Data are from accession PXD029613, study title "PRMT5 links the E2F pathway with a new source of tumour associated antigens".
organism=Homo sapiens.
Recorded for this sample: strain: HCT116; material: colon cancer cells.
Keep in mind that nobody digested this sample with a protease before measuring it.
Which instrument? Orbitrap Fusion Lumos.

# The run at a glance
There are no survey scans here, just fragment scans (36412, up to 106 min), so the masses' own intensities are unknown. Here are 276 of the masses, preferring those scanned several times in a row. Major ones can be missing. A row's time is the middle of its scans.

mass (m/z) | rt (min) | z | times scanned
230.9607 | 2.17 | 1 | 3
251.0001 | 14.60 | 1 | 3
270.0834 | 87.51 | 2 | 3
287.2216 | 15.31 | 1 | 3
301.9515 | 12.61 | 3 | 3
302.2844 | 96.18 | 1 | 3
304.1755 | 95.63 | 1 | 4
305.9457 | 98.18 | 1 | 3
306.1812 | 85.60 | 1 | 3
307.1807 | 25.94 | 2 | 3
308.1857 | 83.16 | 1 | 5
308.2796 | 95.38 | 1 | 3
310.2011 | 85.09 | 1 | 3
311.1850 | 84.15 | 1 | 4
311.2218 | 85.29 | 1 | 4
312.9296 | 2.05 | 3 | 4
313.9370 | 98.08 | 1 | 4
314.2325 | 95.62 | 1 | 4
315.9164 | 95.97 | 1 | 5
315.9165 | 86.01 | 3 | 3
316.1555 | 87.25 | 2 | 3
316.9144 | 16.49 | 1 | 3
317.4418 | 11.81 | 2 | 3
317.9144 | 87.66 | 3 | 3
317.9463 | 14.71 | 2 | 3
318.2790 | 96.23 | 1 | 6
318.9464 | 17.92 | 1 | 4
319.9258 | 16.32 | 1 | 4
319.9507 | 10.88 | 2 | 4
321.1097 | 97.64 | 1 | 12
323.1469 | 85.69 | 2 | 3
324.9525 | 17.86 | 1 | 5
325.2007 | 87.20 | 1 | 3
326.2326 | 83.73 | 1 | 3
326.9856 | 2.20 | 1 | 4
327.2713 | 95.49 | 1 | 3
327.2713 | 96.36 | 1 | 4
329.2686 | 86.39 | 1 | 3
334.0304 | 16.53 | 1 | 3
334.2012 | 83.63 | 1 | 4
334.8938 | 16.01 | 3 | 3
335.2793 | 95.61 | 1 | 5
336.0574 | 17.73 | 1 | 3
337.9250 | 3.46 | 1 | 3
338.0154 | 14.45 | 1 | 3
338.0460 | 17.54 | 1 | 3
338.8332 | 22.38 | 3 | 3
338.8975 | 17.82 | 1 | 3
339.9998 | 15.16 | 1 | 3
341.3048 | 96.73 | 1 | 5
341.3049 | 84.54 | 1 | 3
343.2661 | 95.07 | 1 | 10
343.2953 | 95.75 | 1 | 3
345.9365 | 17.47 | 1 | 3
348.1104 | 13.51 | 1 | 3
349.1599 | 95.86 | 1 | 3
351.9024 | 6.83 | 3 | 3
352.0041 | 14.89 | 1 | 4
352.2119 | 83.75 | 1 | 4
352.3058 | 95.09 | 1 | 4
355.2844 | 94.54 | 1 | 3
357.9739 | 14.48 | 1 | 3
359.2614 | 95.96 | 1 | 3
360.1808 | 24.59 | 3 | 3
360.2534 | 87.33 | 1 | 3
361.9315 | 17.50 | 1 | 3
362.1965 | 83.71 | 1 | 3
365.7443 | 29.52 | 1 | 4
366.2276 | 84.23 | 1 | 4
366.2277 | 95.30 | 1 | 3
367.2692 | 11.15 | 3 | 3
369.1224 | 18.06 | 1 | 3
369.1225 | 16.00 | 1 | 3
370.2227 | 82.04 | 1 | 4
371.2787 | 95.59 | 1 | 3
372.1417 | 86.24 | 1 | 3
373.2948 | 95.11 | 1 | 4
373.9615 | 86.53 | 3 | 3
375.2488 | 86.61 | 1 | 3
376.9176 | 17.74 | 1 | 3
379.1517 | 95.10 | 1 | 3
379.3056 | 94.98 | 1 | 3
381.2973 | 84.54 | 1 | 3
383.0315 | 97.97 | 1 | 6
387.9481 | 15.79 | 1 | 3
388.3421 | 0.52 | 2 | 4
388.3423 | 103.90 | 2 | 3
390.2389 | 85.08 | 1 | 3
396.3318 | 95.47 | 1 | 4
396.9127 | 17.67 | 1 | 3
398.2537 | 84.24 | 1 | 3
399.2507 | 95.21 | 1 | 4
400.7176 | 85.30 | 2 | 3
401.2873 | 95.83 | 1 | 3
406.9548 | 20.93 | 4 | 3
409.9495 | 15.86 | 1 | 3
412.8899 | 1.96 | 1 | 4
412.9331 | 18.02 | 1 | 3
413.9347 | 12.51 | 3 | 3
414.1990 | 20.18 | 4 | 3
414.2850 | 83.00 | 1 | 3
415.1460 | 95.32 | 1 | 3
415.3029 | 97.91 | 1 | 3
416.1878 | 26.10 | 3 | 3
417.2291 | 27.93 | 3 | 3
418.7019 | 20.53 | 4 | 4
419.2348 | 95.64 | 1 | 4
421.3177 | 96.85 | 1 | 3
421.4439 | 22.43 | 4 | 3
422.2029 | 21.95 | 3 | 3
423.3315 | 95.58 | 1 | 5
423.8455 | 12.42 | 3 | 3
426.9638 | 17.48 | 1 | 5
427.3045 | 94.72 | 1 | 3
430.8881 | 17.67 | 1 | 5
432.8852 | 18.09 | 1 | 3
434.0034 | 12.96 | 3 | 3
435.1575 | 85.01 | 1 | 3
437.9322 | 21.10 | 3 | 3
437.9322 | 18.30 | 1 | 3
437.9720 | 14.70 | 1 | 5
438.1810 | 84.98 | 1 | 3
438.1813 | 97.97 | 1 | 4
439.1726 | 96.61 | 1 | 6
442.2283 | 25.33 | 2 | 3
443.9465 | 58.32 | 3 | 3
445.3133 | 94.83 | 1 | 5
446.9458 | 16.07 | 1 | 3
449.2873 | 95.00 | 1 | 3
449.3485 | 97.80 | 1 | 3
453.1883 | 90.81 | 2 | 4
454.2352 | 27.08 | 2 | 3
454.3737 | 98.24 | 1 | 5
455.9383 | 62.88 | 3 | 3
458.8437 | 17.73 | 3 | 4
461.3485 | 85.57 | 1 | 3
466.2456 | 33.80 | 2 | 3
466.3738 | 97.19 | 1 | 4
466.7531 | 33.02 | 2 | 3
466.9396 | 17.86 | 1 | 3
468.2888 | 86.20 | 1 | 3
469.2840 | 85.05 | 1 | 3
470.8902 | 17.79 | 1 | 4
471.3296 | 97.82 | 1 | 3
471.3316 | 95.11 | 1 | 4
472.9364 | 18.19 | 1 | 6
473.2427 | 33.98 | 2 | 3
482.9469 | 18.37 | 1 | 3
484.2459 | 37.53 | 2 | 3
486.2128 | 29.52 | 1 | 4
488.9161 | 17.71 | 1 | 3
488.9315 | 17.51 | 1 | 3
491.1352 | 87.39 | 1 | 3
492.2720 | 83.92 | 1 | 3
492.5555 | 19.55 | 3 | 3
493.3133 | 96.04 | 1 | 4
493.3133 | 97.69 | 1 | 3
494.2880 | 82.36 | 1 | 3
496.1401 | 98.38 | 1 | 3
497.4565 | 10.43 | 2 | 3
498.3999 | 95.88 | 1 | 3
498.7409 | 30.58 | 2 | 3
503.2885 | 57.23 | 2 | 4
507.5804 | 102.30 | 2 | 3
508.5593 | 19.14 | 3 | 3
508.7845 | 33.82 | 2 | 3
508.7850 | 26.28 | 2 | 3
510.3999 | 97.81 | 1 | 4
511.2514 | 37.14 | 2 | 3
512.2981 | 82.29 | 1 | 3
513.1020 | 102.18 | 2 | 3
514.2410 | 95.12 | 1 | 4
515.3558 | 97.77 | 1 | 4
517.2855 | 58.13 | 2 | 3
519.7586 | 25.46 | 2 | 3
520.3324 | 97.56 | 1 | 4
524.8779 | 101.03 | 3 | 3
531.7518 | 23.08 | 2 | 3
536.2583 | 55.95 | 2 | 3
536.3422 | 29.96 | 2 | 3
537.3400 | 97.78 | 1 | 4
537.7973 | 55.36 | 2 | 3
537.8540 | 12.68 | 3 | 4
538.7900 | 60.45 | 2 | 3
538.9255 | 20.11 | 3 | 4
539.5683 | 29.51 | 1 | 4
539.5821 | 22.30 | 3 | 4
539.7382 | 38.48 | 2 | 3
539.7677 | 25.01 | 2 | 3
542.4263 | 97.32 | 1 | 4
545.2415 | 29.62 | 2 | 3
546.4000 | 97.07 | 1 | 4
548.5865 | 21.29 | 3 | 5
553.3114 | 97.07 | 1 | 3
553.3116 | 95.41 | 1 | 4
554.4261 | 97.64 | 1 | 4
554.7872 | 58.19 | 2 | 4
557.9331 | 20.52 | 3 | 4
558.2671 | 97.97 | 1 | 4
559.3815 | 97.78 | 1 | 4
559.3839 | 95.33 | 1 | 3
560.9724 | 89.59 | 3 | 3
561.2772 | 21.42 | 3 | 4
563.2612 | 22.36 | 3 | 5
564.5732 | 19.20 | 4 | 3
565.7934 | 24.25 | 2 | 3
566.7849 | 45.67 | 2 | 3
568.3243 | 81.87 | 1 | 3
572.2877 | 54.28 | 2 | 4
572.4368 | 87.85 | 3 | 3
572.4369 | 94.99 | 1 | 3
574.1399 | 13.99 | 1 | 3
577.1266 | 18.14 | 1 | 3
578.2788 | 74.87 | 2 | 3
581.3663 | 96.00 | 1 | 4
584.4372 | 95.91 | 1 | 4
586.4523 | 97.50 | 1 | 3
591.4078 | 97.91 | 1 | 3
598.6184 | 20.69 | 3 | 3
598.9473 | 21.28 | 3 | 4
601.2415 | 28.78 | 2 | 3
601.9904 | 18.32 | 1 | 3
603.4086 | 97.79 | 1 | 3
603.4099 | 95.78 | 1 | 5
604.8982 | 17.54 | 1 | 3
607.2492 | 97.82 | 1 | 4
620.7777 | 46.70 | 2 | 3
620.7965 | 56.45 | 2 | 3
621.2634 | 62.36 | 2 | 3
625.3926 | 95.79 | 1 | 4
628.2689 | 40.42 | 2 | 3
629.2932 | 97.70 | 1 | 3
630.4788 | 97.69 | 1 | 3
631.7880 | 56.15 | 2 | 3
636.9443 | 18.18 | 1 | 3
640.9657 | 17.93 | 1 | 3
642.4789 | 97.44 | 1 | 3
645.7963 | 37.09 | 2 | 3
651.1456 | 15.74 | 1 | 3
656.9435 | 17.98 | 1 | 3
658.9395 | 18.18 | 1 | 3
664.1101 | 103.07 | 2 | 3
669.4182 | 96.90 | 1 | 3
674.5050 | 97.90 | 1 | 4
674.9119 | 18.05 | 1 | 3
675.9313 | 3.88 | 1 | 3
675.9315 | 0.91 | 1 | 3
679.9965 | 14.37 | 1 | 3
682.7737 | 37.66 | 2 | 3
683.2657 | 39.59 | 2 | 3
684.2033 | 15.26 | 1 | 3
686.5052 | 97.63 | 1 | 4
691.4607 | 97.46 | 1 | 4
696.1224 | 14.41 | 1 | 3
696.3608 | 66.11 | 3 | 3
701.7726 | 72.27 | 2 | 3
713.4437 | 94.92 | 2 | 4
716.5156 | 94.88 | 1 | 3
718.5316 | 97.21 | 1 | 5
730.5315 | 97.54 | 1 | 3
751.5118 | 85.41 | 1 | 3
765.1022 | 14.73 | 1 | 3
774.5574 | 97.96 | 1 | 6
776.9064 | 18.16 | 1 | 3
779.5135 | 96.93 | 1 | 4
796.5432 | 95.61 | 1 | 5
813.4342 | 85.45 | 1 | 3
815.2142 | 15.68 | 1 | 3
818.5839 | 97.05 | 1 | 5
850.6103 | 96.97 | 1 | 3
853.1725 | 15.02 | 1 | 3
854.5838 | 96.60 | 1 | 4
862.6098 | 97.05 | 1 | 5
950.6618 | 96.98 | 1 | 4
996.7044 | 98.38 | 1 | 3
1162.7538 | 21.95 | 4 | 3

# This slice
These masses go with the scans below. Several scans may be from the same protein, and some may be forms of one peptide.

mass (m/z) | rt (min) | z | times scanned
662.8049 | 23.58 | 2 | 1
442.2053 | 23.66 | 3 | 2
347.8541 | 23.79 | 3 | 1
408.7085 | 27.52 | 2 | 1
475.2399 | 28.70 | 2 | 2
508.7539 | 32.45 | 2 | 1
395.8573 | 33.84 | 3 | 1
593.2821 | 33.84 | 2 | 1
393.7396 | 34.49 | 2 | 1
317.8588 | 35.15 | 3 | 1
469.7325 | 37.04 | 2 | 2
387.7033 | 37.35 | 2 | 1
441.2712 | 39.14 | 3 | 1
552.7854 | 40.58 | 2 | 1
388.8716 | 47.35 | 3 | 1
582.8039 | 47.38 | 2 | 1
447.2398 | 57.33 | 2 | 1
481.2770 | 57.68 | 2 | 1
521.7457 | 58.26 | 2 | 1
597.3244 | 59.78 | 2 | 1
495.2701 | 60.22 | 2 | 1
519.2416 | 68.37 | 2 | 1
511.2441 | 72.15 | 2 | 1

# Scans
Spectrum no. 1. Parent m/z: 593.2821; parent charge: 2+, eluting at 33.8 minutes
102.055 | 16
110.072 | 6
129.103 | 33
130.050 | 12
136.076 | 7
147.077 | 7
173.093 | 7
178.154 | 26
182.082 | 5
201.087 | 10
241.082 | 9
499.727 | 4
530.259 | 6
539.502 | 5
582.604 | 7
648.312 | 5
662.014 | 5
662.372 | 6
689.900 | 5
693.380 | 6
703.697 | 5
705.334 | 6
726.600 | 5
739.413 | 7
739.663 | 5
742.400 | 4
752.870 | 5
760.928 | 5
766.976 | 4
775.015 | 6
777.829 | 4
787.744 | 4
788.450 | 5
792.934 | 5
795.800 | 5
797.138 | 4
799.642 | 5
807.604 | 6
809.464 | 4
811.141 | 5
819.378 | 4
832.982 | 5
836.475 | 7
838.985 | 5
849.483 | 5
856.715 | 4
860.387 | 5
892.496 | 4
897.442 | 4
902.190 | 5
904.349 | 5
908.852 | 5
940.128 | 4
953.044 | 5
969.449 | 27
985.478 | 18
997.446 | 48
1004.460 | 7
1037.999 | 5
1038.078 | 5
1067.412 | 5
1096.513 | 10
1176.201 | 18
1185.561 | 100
Candidates:
1. AEMDKVEGHVA (very strong)
Source protein: Multidrug resistance-associated protein 1 (ABCC1, P33527)
Peak labels: y7 = 739.41, y9 +MD = 985.48, b2 +AE = 201.09, b8 = 860.39, b9 +H = 997.45, b10 +V = 1096.51, a2 = 173.09, a9 = 969.45, prec = 1185.56, imm E = 102.06, imm H = 110.07
Likely interfering peptide: RSSGPYGGGGQY (2+, m/z 593.27): y1 = 182.08, b6 = 648.31, b7 = 705.33, b9 = 819.38, b11 = 1004.46

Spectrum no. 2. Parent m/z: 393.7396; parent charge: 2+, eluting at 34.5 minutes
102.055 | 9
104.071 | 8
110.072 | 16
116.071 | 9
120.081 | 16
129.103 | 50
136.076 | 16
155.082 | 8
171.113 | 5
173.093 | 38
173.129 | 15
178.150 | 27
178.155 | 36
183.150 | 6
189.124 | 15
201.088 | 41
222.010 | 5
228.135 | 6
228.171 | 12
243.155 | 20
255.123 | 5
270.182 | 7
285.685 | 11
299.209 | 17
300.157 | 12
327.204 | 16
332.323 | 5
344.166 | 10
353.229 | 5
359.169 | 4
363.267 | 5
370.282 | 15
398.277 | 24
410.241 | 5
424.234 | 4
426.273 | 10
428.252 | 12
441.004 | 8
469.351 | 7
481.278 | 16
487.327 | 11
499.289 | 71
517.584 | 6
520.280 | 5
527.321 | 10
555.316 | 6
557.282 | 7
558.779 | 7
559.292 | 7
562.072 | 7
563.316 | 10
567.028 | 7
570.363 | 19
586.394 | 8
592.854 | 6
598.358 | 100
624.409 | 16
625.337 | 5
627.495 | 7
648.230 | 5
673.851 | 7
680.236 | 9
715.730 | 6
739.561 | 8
Candidates:
1. AEVKAVVA (strong)
Source protein: Ankyrin repeat domain-containing protein SOWAHB (SOWAHB, A6NEL2)
Peak labels: y2 +VA = 189.12, y5 +KAV = 487.33, y6 +V = 586.39, b2 +AE = 201.09, b3 +V = 300.16, b4 +K = 428.25, b5 +A = 499.29, b6 +V = 598.36, y2-H2O = 171.11, y3-H2O = 270.18, b4-H2O = 410.24, b5-H2O = 481.28, a2 = 173.09, a6 = 570.36, internal VKA = 299.21, internal VKAV = 398.28, imm E = 102.06

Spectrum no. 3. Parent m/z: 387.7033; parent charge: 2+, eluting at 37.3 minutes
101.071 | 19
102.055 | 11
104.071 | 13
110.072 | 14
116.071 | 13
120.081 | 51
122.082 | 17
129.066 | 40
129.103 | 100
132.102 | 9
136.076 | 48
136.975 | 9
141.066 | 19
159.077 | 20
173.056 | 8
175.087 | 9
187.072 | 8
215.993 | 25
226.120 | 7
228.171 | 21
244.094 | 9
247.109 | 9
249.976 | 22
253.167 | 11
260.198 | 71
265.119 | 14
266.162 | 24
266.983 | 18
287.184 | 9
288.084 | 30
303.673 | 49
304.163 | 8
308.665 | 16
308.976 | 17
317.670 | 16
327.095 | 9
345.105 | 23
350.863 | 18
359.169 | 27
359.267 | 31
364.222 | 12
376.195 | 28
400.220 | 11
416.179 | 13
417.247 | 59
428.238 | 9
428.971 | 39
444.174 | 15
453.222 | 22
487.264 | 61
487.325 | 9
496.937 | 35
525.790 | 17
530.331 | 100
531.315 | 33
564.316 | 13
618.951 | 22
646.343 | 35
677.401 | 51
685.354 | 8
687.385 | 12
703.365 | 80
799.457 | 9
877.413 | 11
Candidates:
1. AGDGDVKL (very strong)
Source protein: Membrane-associated progesterone receptor component 2 (PGRMC2, O15173)
Peak labels: y1 +L = 132.10, y2 +K = 260.20, y3 +V = 359.27, y5 +GD = 531.32, y5²⁺ = 266.16, y6 +D = 646.34, y7 +G = 703.37, b2 +AG = 129.07, b3 +D = 244.09, y7-H2O = 685.35, a2 = 101.07, internal DGD = 288.08, internal GDGD = 345.11, internal GDVK = 400.22
Likely interfering peptide: SRDKFIREL (3+, m/z 388.56): b3 = 359.17, y3 = 417.25, b4 = 487.26, y4 = 530.33, y5 = 677.40

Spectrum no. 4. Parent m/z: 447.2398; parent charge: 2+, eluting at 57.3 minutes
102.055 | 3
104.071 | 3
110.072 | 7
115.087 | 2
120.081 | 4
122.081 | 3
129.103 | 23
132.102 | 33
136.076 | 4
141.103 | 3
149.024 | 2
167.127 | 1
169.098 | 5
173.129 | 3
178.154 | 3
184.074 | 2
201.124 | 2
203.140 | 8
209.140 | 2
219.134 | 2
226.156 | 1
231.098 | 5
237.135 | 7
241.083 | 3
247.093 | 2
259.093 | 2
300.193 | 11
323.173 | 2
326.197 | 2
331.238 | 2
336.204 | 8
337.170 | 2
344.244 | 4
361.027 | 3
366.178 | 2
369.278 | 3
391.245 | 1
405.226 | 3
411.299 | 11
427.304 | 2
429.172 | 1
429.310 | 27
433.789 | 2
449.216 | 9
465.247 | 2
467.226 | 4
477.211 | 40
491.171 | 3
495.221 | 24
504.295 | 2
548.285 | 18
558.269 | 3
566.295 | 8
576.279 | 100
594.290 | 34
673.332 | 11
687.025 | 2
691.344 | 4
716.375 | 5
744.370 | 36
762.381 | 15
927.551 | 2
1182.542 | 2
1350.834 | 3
Candidates:
1. EEVHVPAL (very strong)
Source protein: U5 small nuclear ribonucleoprotein 200 kDa helicase (SNRNP200, O75643)
Peak labels: y1 +L = 132.10, y2 +A = 203.14, y3 +P = 300.19, b2 +EE = 259.09, b4 +VH = 495.22, b5 +V = 594.29, b6 +P = 691.34, b7 +A = 762.38, b2-H2O = 241.08, b4-H2O = 477.21, b5-H2O = 576.28, b6-H2O = 673.33, b6-H2O²⁺ = 337.17, b7-H2O = 744.37, a1 = 102.06, a2 = 231.10, a4 = 467.23, a5 = 566.30, internal PA-CO = 141.10, internal PA = 169.10, internal VH-CO = 209.14, internal VH = 237.14, internal VHV = 336.20, internal EVH = 366.18, internal HVPA = 405.23, internal EVHV = 465.25, imm H = 110.07

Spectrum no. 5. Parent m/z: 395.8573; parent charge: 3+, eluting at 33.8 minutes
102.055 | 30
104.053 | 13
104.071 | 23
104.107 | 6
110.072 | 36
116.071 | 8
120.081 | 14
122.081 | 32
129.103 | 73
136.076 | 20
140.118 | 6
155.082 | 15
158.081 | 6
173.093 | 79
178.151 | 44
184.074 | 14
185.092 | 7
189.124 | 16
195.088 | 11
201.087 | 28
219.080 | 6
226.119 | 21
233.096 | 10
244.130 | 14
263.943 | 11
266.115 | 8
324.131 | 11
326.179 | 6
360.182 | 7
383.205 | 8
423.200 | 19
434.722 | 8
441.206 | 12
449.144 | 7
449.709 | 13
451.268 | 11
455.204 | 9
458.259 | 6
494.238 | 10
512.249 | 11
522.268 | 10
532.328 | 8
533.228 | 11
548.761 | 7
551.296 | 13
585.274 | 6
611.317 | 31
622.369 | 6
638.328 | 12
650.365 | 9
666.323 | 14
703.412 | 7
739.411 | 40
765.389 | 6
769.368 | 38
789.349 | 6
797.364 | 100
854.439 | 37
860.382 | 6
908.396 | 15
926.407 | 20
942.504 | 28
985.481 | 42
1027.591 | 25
Same neutral mass as scan 1, in a different charge state and at about the same time. Shared peaks include that scan's b2, b8, y7 and y9.
Candidates:
1. AEMDKVEGHVA (very strong)
Source protein: Multidrug resistance-associated protein 1 (ABCC1, P33527)
Peak labels: y2 +VA = 189.12, y3 +H = 326.18, y4 +G = 383.21, y5 +E = 512.25, y6 +V = 611.32, y7 +K = 739.41, y8 +D = 854.44, y9 +M = 985.48, b2 +AE = 201.09, b8 = 860.38, b10²⁺ +HV = 548.76, y5-H2O = 494.24, a2 = 173.09, internal EGH = 324.13, internal VEGH = 423.20, imm E = 102.06, imm M = 104.05, imm H = 110.07

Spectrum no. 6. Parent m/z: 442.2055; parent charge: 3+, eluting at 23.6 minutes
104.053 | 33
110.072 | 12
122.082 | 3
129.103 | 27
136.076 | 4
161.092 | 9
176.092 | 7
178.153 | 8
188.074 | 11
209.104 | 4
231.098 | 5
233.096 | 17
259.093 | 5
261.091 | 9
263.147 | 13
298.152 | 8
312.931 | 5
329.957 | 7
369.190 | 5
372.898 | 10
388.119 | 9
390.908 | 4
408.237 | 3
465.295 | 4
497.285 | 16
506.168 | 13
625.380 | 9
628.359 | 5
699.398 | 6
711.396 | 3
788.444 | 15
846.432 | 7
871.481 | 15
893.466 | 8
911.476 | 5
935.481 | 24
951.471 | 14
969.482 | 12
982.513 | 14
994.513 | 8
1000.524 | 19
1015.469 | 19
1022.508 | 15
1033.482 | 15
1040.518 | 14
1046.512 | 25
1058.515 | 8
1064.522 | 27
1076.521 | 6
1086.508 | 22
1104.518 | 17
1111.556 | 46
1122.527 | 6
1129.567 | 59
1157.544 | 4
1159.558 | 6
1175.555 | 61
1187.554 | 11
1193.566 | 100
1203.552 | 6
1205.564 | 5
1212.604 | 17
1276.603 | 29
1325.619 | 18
Candidates:
1. MEEM[+15.9949]YKKAHAA (very strong)
Source protein: Large ribosomal subunit protein uL18 (RPL5, P46777)
Peak labels: y2 +AA = 161.09, y3 +H = 298.15, y4 +A = 369.19, y5 +K = 497.29, y6 +K = 625.38, y7 +Y = 788.44, y8 +M[+15.9949] = 935.48, y9 +E = 1064.52, y10 +E = 1193.57, b2 +ME = 261.09, y8-CH4SO = 871.48, y9-CH4SO = 1000.52, y9-H2O = 1046.51, y10-CH4SO = 1129.57, y10-H2O = 1175.56, a2 = 233.10, internal KAHA = 408.24, internal KKAH = 465.30, imm M = 104.05, imm H = 110.07, imm Y = 136.08

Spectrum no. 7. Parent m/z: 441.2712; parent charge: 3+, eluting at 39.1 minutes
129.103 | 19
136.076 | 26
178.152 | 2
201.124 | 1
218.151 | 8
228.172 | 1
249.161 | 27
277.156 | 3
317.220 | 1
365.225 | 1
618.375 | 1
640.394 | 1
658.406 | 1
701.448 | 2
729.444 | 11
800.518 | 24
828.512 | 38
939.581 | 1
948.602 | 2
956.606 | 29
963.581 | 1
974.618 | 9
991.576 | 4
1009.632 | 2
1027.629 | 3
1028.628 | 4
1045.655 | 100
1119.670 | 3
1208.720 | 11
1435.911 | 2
Candidates:
1. LYPLRKYAVKA (very strong)
Source protein: Large ribosomal subunit protein uL29 (RPL35, P42766)
Peak labels: y2 +KA = 218.15, y3 +V = 317.22, y8 = 948.60, y9 +P = 1045.66, y10 +Y = 1208.72, b2 +LY = 277.16, y2-NH3 = 201.12, y9-NH3 = 1028.63, a2 = 249.16, internal VK = 228.17, internal PLRKY = 658.41, internal PLRKYA = 729.44, imm Y = 136.08

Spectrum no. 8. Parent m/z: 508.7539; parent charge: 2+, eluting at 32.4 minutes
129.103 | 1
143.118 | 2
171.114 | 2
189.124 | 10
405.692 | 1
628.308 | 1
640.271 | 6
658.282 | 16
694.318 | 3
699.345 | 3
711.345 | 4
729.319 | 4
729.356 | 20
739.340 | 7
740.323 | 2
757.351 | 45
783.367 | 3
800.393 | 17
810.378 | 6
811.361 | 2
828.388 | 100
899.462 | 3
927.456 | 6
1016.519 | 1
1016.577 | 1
Candidates:
1. EERENVAVA (very strong)
Source protein: Splicing regulator SDE2 (SDE2, Q6IQ49)
Peak labels: y2 +VA = 189.12, b5 = 658.28, b6 +V = 757.35, b7 +A = 828.39, b8 +V = 927.46, y2-H2O = 171.11, b5-H2O = 640.27, b6-H2O = 739.34, b6-NH3 = 740.32, b7-H2O = 810.38, b7-NH3 = 811.36, b7-H2O²⁺ = 405.69, a6 = 729.36, a7 = 800.39, a8 = 899.46

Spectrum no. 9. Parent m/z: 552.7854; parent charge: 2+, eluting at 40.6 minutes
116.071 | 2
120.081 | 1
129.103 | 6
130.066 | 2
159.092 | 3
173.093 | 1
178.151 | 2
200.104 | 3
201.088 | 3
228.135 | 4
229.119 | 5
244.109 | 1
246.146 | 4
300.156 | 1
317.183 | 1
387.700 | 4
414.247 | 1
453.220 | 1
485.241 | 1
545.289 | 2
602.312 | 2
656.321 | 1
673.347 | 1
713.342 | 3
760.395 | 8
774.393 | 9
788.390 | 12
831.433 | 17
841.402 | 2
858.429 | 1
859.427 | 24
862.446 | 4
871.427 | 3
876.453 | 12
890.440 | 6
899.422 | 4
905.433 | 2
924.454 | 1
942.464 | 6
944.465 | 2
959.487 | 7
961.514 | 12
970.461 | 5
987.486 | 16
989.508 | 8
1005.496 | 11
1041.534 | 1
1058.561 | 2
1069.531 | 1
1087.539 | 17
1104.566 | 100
Candidates:
1. REKMGWAQV (very strong)
Source protein: Zinc finger CCHC domain-containing protein 3 (ZCCHC3, Q9NUD5)
Peak labels: y2 +QV = 246.15, y3 +A = 317.18, b3 +REK = 414.25, b4 +M = 545.29, b5 +G = 602.31, b6 +W = 788.39, b7 +A = 859.43, b8 +Q = 987.49, y2-H2O = 228.14, y2-NH3 = 229.12, y3-NH3 = 300.16, b8-NH3 = 970.46, b8-H2O²⁺ = 485.24, a6 = 760.40, a7 = 831.43, a8 = 959.49, prec = 1104.57, imm W = 159.09

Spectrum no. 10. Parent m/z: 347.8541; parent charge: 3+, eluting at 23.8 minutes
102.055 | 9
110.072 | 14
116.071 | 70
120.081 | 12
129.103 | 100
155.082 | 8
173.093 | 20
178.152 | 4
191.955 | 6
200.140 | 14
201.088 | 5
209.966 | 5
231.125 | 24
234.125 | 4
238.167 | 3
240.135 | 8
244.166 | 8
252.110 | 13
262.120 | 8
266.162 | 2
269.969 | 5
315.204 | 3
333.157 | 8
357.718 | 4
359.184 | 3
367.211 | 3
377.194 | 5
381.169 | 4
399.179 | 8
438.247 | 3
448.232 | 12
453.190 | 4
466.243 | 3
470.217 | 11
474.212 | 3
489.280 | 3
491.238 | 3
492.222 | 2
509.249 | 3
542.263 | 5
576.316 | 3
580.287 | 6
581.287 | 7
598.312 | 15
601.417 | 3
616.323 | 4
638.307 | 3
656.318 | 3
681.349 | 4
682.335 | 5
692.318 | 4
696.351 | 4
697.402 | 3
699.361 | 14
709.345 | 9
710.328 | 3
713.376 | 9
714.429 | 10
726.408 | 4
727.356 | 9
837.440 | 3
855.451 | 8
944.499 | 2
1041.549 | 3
Candidates:
1. AEKHNFAKP (very strong)
Source protein: Probable tRNA(His) guanylyltransferase (THG1L, Q9NWX6)
Peak labels: y1 +P = 116.07, y2 +K = 244.17, y3 +A = 315.20, y5 +NF = 576.32, y6 +H = 713.38, b2 +AE = 201.09, b4 +KH = 466.24, b5 +N = 580.29, b6 +F = 727.36, y6-NH3 = 696.35, b4-H2O = 448.23, b6-H2O = 709.35, b6-NH3 = 710.33, a2 = 173.09, a4 = 438.25, a6 = 699.36, prec = 1041.55, internal NFA = 333.16, internal HNF = 399.18, internal HNFA = 470.22, internal EKHN = 509.25, imm E = 102.06, imm H = 110.07, imm F = 120.08

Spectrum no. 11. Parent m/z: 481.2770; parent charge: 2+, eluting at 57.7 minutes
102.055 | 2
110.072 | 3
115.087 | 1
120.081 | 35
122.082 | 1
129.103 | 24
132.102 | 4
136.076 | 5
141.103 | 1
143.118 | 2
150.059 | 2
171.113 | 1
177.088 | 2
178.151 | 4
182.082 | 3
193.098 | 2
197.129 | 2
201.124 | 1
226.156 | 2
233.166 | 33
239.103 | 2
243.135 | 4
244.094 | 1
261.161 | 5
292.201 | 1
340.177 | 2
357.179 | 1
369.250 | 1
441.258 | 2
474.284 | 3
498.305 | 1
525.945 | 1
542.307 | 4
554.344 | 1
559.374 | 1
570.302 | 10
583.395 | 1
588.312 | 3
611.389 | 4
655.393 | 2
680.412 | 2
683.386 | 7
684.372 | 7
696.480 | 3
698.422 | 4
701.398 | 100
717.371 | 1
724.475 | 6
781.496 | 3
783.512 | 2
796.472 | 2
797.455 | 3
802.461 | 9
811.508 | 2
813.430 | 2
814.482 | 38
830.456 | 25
Candidates:
1. FLGRINEI (strong)
Source protein: Mitochondrial disaggregase (CLPB, Q9H078)
Peak labels: y1 +I = 132.10, y7 = 814.48, b2 +FL = 261.16, b4 +GR = 474.28, b7 +INE = 830.46, y2-H2O = 243.14, y3-H2O = 357.18, y7-H2O = 796.47, y7-NH3 = 797.46, b7-NH3 = 813.43, a2 = 233.17, a7 = 802.46, internal LG-CO = 143.12, internal LG = 171.11, internal NE = 244.09, internal GRIN = 441.26, imm E = 102.06, imm F = 120.08

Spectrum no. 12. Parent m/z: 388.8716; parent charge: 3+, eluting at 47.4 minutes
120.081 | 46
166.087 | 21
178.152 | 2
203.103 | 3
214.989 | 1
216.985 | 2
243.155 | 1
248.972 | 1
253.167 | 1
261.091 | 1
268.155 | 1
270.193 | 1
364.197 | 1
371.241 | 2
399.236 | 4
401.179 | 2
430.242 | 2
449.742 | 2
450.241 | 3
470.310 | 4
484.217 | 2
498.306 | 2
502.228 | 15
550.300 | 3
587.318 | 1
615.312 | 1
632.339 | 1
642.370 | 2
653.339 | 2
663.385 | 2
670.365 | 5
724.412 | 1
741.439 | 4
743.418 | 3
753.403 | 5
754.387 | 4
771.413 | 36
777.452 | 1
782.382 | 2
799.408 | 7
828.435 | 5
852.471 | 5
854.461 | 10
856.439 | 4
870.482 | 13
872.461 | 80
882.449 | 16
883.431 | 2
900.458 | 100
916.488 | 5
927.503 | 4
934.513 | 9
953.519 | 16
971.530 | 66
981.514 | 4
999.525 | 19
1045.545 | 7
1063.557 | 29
Candidates:
1. TERDLREVF (very strong)
Source protein: Transformer-2 protein homolog alpha (TRA2A, Q13595) (or a close relative)
Peak labels: y1 +F = 166.09, y4 +REV = 550.30, y5 +L = 663.39, y7 +RD = 934.51, y8 +E = 1063.56, b4 = 502.23, b5 +L = 615.31, b6 +R = 771.41, b7 +E = 900.46, b8 +V = 999.53, y8-H2O = 1045.55, b4-H2O = 484.22, b6-H2O = 753.40, b6-NH3 = 754.39, b7-H2O = 882.45, b7-NH3 = 883.43, b8-H2O = 981.51, a2 = 203.10, a5 = 587.32, a6 = 743.42, a7 = 872.46, a8 = 971.53, internal LR = 270.19, internal LRE = 399.24, internal ERD = 401.18, internal LREV = 498.31, imm F = 120.08

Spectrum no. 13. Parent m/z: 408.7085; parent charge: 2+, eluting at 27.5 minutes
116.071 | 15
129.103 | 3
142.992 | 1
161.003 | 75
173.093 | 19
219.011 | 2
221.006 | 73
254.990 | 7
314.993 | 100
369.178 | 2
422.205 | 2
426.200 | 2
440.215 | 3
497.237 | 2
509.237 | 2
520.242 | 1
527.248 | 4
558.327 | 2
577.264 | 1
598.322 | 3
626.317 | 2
Candidates:
1. EEKASVGP (strong)
Source protein: Stress-associated endoplasmic reticulum protein 1 (SERP1, Q9Y6X1)
Peak labels: y1 +P = 116.07, y2 +G = 173.09, y6 = 558.33, b3-H2O = 369.18, b4-H2O = 440.22, b5-H2O = 527.25, b6-H2O = 626.32

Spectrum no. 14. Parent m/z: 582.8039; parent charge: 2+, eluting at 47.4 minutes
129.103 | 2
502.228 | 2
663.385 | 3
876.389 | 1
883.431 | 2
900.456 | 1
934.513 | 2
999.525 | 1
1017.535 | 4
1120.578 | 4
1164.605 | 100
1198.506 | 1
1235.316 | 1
The same neutral mass as scan 12, at another charge and at about the same time. The peaks in common include scan 12's b4, b7, b8, y5 and y7.
Candidates:
1. TERDLREVF (strong)
Source protein: Transformer-2 protein homolog alpha (TRA2A, Q13595) (or a close relative)
Peak labels: y5 = 663.39, y7 +RD = 934.51, b4 = 502.23, b7 +LRE = 900.46, b8 +V = 999.53, b7-NH3 = 883.43, prec = 1164.61

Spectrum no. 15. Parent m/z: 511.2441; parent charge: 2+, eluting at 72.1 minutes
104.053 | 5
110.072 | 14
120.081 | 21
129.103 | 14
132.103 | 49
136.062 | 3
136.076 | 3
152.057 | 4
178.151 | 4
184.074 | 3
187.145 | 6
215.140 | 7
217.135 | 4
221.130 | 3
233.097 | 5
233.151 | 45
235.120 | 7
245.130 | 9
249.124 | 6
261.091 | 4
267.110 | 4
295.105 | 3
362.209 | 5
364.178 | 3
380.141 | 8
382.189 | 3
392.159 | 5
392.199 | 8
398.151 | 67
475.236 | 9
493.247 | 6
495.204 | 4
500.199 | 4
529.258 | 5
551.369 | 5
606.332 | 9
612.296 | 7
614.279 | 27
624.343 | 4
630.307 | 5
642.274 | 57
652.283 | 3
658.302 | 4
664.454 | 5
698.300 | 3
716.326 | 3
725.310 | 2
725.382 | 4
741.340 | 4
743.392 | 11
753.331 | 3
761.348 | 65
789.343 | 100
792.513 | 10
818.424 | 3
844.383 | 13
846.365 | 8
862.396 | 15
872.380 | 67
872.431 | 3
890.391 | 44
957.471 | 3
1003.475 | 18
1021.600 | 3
Candidates:
1. MEHPFFTL (very strong)
Source protein: Dual specificity mitogen-activated protein kinase kinase 3 (MAP2K3, P46734)
Peak labels: y1 +L = 132.10, y2 +T = 233.15, y5 +PFF = 624.34, b2 +ME = 261.09, b3 +H = 398.15, b4 +P = 495.20, b5 +F = 642.27, b6 +F = 789.34, b7 +T = 890.39, y2-H2O = 215.14, y3-H2O = 362.21, y5-H2O = 606.33, y6-H2O = 743.39, y7-H2O = 872.43, b3-H2O = 380.14, b7-H2O = 872.38, a2 = 233.10, a5 = 614.28, a6 = 761.35, a7 = 862.40, internal PF-CO = 217.14, internal FT-CO = 221.13, internal HP = 235.12, internal PF = 245.13, internal FT = 249.12, internal EH = 267.11, internal HPF = 382.19, internal PFF = 392.20, internal PFFT = 493.25, internal HPFF = 529.26, imm M = 104.05, imm H = 110.07, imm F = 120.08

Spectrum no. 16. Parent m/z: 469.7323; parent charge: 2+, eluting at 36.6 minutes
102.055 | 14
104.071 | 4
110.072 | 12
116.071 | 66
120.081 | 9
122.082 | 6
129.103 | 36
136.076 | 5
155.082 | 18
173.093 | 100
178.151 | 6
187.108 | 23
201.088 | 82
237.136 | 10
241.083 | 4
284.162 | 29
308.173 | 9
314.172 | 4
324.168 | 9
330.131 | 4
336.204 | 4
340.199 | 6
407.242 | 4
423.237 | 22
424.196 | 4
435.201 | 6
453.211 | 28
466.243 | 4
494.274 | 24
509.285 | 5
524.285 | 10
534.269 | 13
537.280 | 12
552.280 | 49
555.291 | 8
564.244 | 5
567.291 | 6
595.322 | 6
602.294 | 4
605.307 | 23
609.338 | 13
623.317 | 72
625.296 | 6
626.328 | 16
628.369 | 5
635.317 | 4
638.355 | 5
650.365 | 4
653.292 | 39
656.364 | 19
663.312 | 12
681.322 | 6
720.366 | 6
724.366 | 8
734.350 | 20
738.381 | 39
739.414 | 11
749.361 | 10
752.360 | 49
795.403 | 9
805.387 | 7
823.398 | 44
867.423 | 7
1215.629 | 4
Candidates:
1. KEIDEHAP (strong)
Source protein: Ras-related protein Rab-40B (RAB40B, Q12829) (or a close relative)
Peak labels: y1 +P = 116.07, y2 +A = 187.11, y3 +H = 324.17, y4 +E = 453.21, y6 +ID = 681.32, b6 = 752.36, b7 +A = 823.40, y4-H2O = 435.20, y6-H2O = 663.31, b6-H2O = 734.35, b7-H2O = 805.39, a6 = 724.37, a7 = 795.40, imm E = 102.06, imm H = 110.07

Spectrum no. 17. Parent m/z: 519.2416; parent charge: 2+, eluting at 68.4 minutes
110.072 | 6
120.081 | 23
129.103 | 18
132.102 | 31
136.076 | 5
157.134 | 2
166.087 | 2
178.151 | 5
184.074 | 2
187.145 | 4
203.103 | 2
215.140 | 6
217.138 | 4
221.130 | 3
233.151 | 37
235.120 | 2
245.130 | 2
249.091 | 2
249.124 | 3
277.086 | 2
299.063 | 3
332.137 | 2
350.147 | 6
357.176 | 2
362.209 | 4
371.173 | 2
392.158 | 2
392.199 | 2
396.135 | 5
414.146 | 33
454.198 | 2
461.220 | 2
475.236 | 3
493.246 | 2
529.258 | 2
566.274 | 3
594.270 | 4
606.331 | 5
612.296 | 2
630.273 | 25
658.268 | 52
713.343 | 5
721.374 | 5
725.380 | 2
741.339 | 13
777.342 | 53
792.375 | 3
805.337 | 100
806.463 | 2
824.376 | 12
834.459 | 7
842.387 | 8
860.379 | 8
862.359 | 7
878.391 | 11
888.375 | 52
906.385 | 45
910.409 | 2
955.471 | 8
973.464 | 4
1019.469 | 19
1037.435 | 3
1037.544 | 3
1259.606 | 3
Compared with scan 15, this peptide measures about 15.99 Da heavier. Recurring here: that scan's y1 and y2. Moved by the same mass: that scan's b2 to 277.09, b3 to 414.15, b5 to 658.27, b6 to 805.34, b7 to 906.39.
Candidates:
1. M[+15.9949]EHPFFTL (very strong)
Source protein: Dual specificity mitogen-activated protein kinase kinase 3 (MAP2K3, P46734)
Peak labels: y1 +L = 132.10, y2 +T = 233.15, b2 +M[+15.9949]E = 277.09, b3 +H = 414.15, b5 +PF = 658.27, b6 +F = 805.34, b7 +T = 906.39, y2-H2O = 215.14, y3-H2O = 362.21, y5-H2O = 606.33, b3-CH4SO = 350.15, b3-H2O = 396.14, b5-CH4SO = 594.27, b6-CH4SO = 741.34, b7-CH4SO = 842.39, b7-H2O = 888.38, a2 = 249.09, a5 = 630.27, a6 = 777.34, a7 = 878.39, internal FT-CO = 221.13, internal HP = 235.12, internal PF = 245.13, internal FT = 249.12, internal PFF = 392.20, internal PFFT = 493.25, internal HPFF = 529.26, imm H = 110.07, imm F = 120.08

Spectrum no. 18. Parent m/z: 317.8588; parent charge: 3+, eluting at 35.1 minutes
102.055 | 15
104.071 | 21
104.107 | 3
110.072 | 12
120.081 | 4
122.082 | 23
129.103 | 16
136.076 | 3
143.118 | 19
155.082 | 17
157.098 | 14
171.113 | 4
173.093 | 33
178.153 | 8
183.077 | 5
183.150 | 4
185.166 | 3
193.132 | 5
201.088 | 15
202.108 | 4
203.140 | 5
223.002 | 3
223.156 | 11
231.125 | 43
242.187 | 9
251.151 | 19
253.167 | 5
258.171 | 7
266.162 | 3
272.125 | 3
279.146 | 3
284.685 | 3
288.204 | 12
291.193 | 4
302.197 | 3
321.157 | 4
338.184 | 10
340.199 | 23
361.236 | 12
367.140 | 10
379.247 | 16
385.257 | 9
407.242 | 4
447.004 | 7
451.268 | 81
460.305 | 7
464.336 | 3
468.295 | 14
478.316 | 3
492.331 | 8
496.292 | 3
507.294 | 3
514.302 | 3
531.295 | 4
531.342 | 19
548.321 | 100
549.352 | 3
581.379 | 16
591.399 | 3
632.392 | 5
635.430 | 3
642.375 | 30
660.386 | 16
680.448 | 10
Candidates:
1. AEAVLKHIA (very strong)
Source protein: Ubiquitin-like modifier-activating enzyme 6 (UBA6, A0AVT1)
Peak labels: y2 +IA = 203.14, y3 +H = 340.20, y4 +K = 468.30, y5 +L = 581.38, y5²⁺ = 291.19, y6 +V = 680.45, b2 +AE = 201.09, b3 +A = 272.13, y4-NH3 = 451.27, b2-H2O = 183.08, a2 = 173.09, internal LKH = 379.25, internal VLKH = 478.32, internal LKHI = 492.33, imm E = 102.06, imm H = 110.07

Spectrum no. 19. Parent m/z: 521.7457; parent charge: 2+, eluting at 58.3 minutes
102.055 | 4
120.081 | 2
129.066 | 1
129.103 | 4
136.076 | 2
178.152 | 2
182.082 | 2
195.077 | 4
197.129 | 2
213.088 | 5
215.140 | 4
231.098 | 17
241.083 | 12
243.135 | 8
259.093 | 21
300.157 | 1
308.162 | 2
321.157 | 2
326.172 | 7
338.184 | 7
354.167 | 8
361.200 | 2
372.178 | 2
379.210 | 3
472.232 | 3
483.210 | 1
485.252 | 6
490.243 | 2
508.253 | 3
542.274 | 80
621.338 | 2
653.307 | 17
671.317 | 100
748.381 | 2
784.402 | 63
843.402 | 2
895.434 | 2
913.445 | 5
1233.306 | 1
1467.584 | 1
Candidates:
1. EEIEGFRY (very strong)
Source protein: Probable ATP-dependent RNA helicase DDX56 (DDX56, Q9NY93)
Peak labels: y1 +Y = 182.08, y2 +R = 338.18, y3 +F = 485.25, y4 +G = 542.27, y5 +E = 671.32, y6 +I = 784.40, y7 +E = 913.45, b2 +EE = 259.09, b3 +I = 372.18, y2-NH3 = 321.16, y5-H2O = 653.31, y7-H2O = 895.43, b2-H2O = 241.08, b3-H2O = 354.17, b4-H2O = 483.21, b7-H2O = 843.40, a1 = 102.06, a2 = 231.10, internal EI-CO = 215.14, internal EI = 243.14, internal IEG = 300.16, internal GFR = 361.20, internal EGFR = 490.24, imm F = 120.08, imm Y = 136.08

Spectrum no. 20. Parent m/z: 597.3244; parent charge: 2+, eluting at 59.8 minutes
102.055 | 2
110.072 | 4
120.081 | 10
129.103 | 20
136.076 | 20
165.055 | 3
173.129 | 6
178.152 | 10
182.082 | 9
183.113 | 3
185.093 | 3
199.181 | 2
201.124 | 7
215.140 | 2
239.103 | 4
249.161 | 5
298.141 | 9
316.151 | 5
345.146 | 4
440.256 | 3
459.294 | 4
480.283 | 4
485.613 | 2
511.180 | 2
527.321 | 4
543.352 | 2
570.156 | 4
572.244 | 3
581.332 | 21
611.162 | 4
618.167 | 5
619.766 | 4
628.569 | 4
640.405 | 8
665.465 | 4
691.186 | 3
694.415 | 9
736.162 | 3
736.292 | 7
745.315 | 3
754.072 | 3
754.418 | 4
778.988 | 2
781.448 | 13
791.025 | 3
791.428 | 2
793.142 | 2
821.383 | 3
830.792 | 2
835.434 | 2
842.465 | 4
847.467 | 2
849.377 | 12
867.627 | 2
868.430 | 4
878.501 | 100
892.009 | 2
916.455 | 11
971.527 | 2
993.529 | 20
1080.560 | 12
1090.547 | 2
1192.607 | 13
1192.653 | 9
Candidates:
1. LSDPSITKLGY (very strong)
Source protein: Exonuclease mut-7 homolog (EXD3, Q8N9H8)
Peak labels: y1 +Y = 182.08, y2 +G = 239.10, y4 +KL = 480.28, y5 +T = 581.33, y6 +I = 694.42, y7 +S = 781.45, y8 +P = 878.50, y9 +D = 993.53, y10 +S = 1080.56, b2 +LS = 201.12, b3 +D = 316.15, b8 = 842.47, b2-H2O = 183.11, b3-H2O = 298.14, a2 = 173.13, internal PS = 185.09, internal IT = 215.14, internal PSITK = 527.32, internal PSITKL = 640.41, imm Y = 136.08

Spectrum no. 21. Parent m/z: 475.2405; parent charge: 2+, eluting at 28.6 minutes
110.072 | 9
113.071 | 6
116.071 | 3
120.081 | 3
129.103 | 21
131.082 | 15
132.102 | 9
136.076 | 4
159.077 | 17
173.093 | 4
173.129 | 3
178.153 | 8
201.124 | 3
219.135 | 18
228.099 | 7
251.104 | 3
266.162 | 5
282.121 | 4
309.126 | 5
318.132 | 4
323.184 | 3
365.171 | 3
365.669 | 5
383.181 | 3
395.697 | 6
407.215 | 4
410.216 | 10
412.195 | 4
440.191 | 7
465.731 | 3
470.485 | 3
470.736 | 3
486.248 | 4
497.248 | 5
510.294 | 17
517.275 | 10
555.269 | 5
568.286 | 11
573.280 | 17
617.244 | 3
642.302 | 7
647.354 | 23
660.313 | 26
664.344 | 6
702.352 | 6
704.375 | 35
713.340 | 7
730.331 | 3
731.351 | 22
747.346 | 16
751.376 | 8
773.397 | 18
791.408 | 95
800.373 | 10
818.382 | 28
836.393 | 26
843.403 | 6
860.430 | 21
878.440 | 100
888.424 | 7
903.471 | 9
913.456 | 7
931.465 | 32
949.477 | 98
Candidates:
1. ASSGHKYSL (very strong)
Source protein: Protein pelota homolog (PELO, Q9BRX2)
Peak labels: y1 +L = 132.10, y2 +S = 219.14, y4 +KY = 510.29, y5 +H = 647.35, y6 +G = 704.38, y7 +S = 791.41, y8 +S = 878.44, b2 +AS = 159.08, b5 +SGH = 440.19, b6 +K = 568.29, b7 +Y = 731.35, b8 +S = 818.38, y2-H2O = 201.12, y7-H2O = 773.40, y8-H2O = 860.43, b3-H2O = 228.10, b7-H2O = 713.34, b8-H2O = 800.37, a2 = 131.08, a5 = 412.20, prec = 949.48, internal YS = 251.10, internal HK = 266.16, internal SGH = 282.12, internal GHK = 323.18, internal SGHK = 410.22, internal GHKY = 486.25, imm H = 110.07, imm Y = 136.08

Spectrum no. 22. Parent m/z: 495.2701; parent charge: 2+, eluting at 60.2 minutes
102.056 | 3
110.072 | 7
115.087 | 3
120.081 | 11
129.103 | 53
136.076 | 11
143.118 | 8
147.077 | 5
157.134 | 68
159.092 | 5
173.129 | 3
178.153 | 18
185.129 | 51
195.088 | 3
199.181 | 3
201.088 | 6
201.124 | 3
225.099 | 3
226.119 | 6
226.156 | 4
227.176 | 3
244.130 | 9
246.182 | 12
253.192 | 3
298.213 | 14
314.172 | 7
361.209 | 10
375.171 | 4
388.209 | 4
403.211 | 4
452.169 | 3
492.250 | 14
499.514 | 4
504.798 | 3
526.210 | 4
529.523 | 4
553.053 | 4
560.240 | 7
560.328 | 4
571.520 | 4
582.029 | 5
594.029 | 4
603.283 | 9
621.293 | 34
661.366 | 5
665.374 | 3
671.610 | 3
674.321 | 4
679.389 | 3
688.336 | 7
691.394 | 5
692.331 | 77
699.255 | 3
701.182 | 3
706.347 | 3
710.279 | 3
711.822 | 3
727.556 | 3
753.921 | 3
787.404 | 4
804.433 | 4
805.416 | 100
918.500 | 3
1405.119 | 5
Candidates:
1. ALLAEMDKV (very strong)
Source protein: Multidrug resistance-associated protein 1 (ABCC1, P33527) (or a close relative)
Peak labels: y2 +KV = 246.18, y3 +D = 361.21, y4 +M = 492.25, y5 +E = 621.29, y6 +A = 692.33, y7 +L = 805.42, y7²⁺ = 403.21, y8 +L = 918.50, b2 +AL = 185.13, b3 +L = 298.21, y5-H2O = 603.28, y6-H2O = 674.32, y7-H2O = 787.40, a2 = 157.13, internal LL-CO = 199.18, internal AE = 201.09, internal LL = 227.18, internal DK = 244.13, internal LAE = 314.17, internal MDK = 375.17, imm E = 102.06

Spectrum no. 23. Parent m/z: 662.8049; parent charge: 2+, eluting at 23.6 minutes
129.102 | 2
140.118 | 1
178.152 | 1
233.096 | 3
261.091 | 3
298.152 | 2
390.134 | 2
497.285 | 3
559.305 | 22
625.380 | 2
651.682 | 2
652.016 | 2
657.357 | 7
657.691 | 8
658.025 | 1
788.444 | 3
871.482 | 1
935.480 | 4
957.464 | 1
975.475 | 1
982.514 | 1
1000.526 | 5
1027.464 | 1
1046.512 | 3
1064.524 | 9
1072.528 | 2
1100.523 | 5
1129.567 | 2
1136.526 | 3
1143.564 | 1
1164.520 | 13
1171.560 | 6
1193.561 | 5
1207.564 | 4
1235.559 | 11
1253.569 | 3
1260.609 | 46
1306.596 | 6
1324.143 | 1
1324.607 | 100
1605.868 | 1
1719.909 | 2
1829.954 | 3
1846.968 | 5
Same neutral mass as scan 6, in a different charge state and at about the same time. The peaks in common include that scan's b2, y3, y5, y6, y7, y8, y9 and y10.
Candidates:
1. MEEM[+15.9949]YKKAHAA (very strong)
Source protein: Large ribosomal subunit protein uL18 (RPL5, P46777)
Peak labels: y3 +HAA = 298.15, y5 +KA = 497.29, y6 +K = 625.38, y7 +Y = 788.44, y8 +M[+15.9949] = 935.48, y9 +E = 1064.52, y10 +E = 1193.56, b2 +ME = 261.09, b3 +E = 390.13, b8 = 1027.46, b9 +H = 1164.52, b10 +A = 1235.56, y8-CH4SO = 871.48, y9-CH4SO = 1000.53, y9-H2O = 1046.51, y10-CH4SO = 1129.57, b9-CH4SO = 1100.52, b10-CH4SO = 1171.56, a2 = 233.10, a9 = 1136.53, a10 = 1207.56, prec = 1324.61

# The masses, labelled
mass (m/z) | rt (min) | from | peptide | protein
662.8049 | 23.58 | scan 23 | MEEM[+15.9949]YKKAHAA | RPL5
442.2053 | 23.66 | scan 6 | MEEM[+15.9949]YKKAHAA | RPL5
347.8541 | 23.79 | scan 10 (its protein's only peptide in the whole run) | AEKHNFAKP | THG1L (rests on one peptide)
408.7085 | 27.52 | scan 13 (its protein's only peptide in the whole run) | EEKASVGP | SERP1 (rests on one peptide)
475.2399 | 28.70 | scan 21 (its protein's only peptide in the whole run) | ASSGHKYSL | PELO (rests on one peptide)
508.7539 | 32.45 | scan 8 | EERENVAVA | SDE2
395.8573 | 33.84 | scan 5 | AEMDKVEGHVA | ABCC1
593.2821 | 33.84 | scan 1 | AEMDKVEGHVA | ABCC1
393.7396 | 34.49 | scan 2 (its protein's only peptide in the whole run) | AEVKAVVA | SOWAHB (rests on one peptide)
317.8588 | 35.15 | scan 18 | AEAVLKHIA | UBA6
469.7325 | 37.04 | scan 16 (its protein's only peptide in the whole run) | KEIDEHAP | RAB40B (or a close relative) (rests on one peptide)
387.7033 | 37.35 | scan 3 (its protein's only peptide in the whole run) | AGDGDVKL | PGRMC2 (rests on one peptide)
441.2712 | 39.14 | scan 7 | LYPLRKYAVKA | RPL35
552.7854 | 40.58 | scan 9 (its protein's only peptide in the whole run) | REKMGWAQV | ZCCHC3 (rests on one peptide)
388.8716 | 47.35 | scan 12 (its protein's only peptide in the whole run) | TERDLREVF | TRA2A (or a close relative) (rests on one peptide)
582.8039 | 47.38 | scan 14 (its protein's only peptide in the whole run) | TERDLREVF | TRA2A (or a close relative) (rests on one peptide)
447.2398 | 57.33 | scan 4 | EEVHVPAL | SNRNP200
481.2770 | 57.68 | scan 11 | FLGRINEI | CLPB
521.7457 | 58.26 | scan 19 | EEIEGFRY | DDX56
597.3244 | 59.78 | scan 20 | LSDPSITKLGY | EXD3
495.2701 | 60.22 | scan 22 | ALLAEMDKV | ABCC1 (or a close relative)
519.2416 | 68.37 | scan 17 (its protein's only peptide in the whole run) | M[+15.9949]EHPFFTL | MAP2K3 (rests on one peptide)
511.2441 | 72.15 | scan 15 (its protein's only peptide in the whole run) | MEHPFFTL | MAP2K3 (rests on one peptide)

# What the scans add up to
- Scans 1, 5 and 22: 2 peptides of Multidrug resistance-associated protein 1 (ABCC1, P33527). These scans cover residues 690-703 of its 1531 residues. 1 of the peptides could also come from a close relative.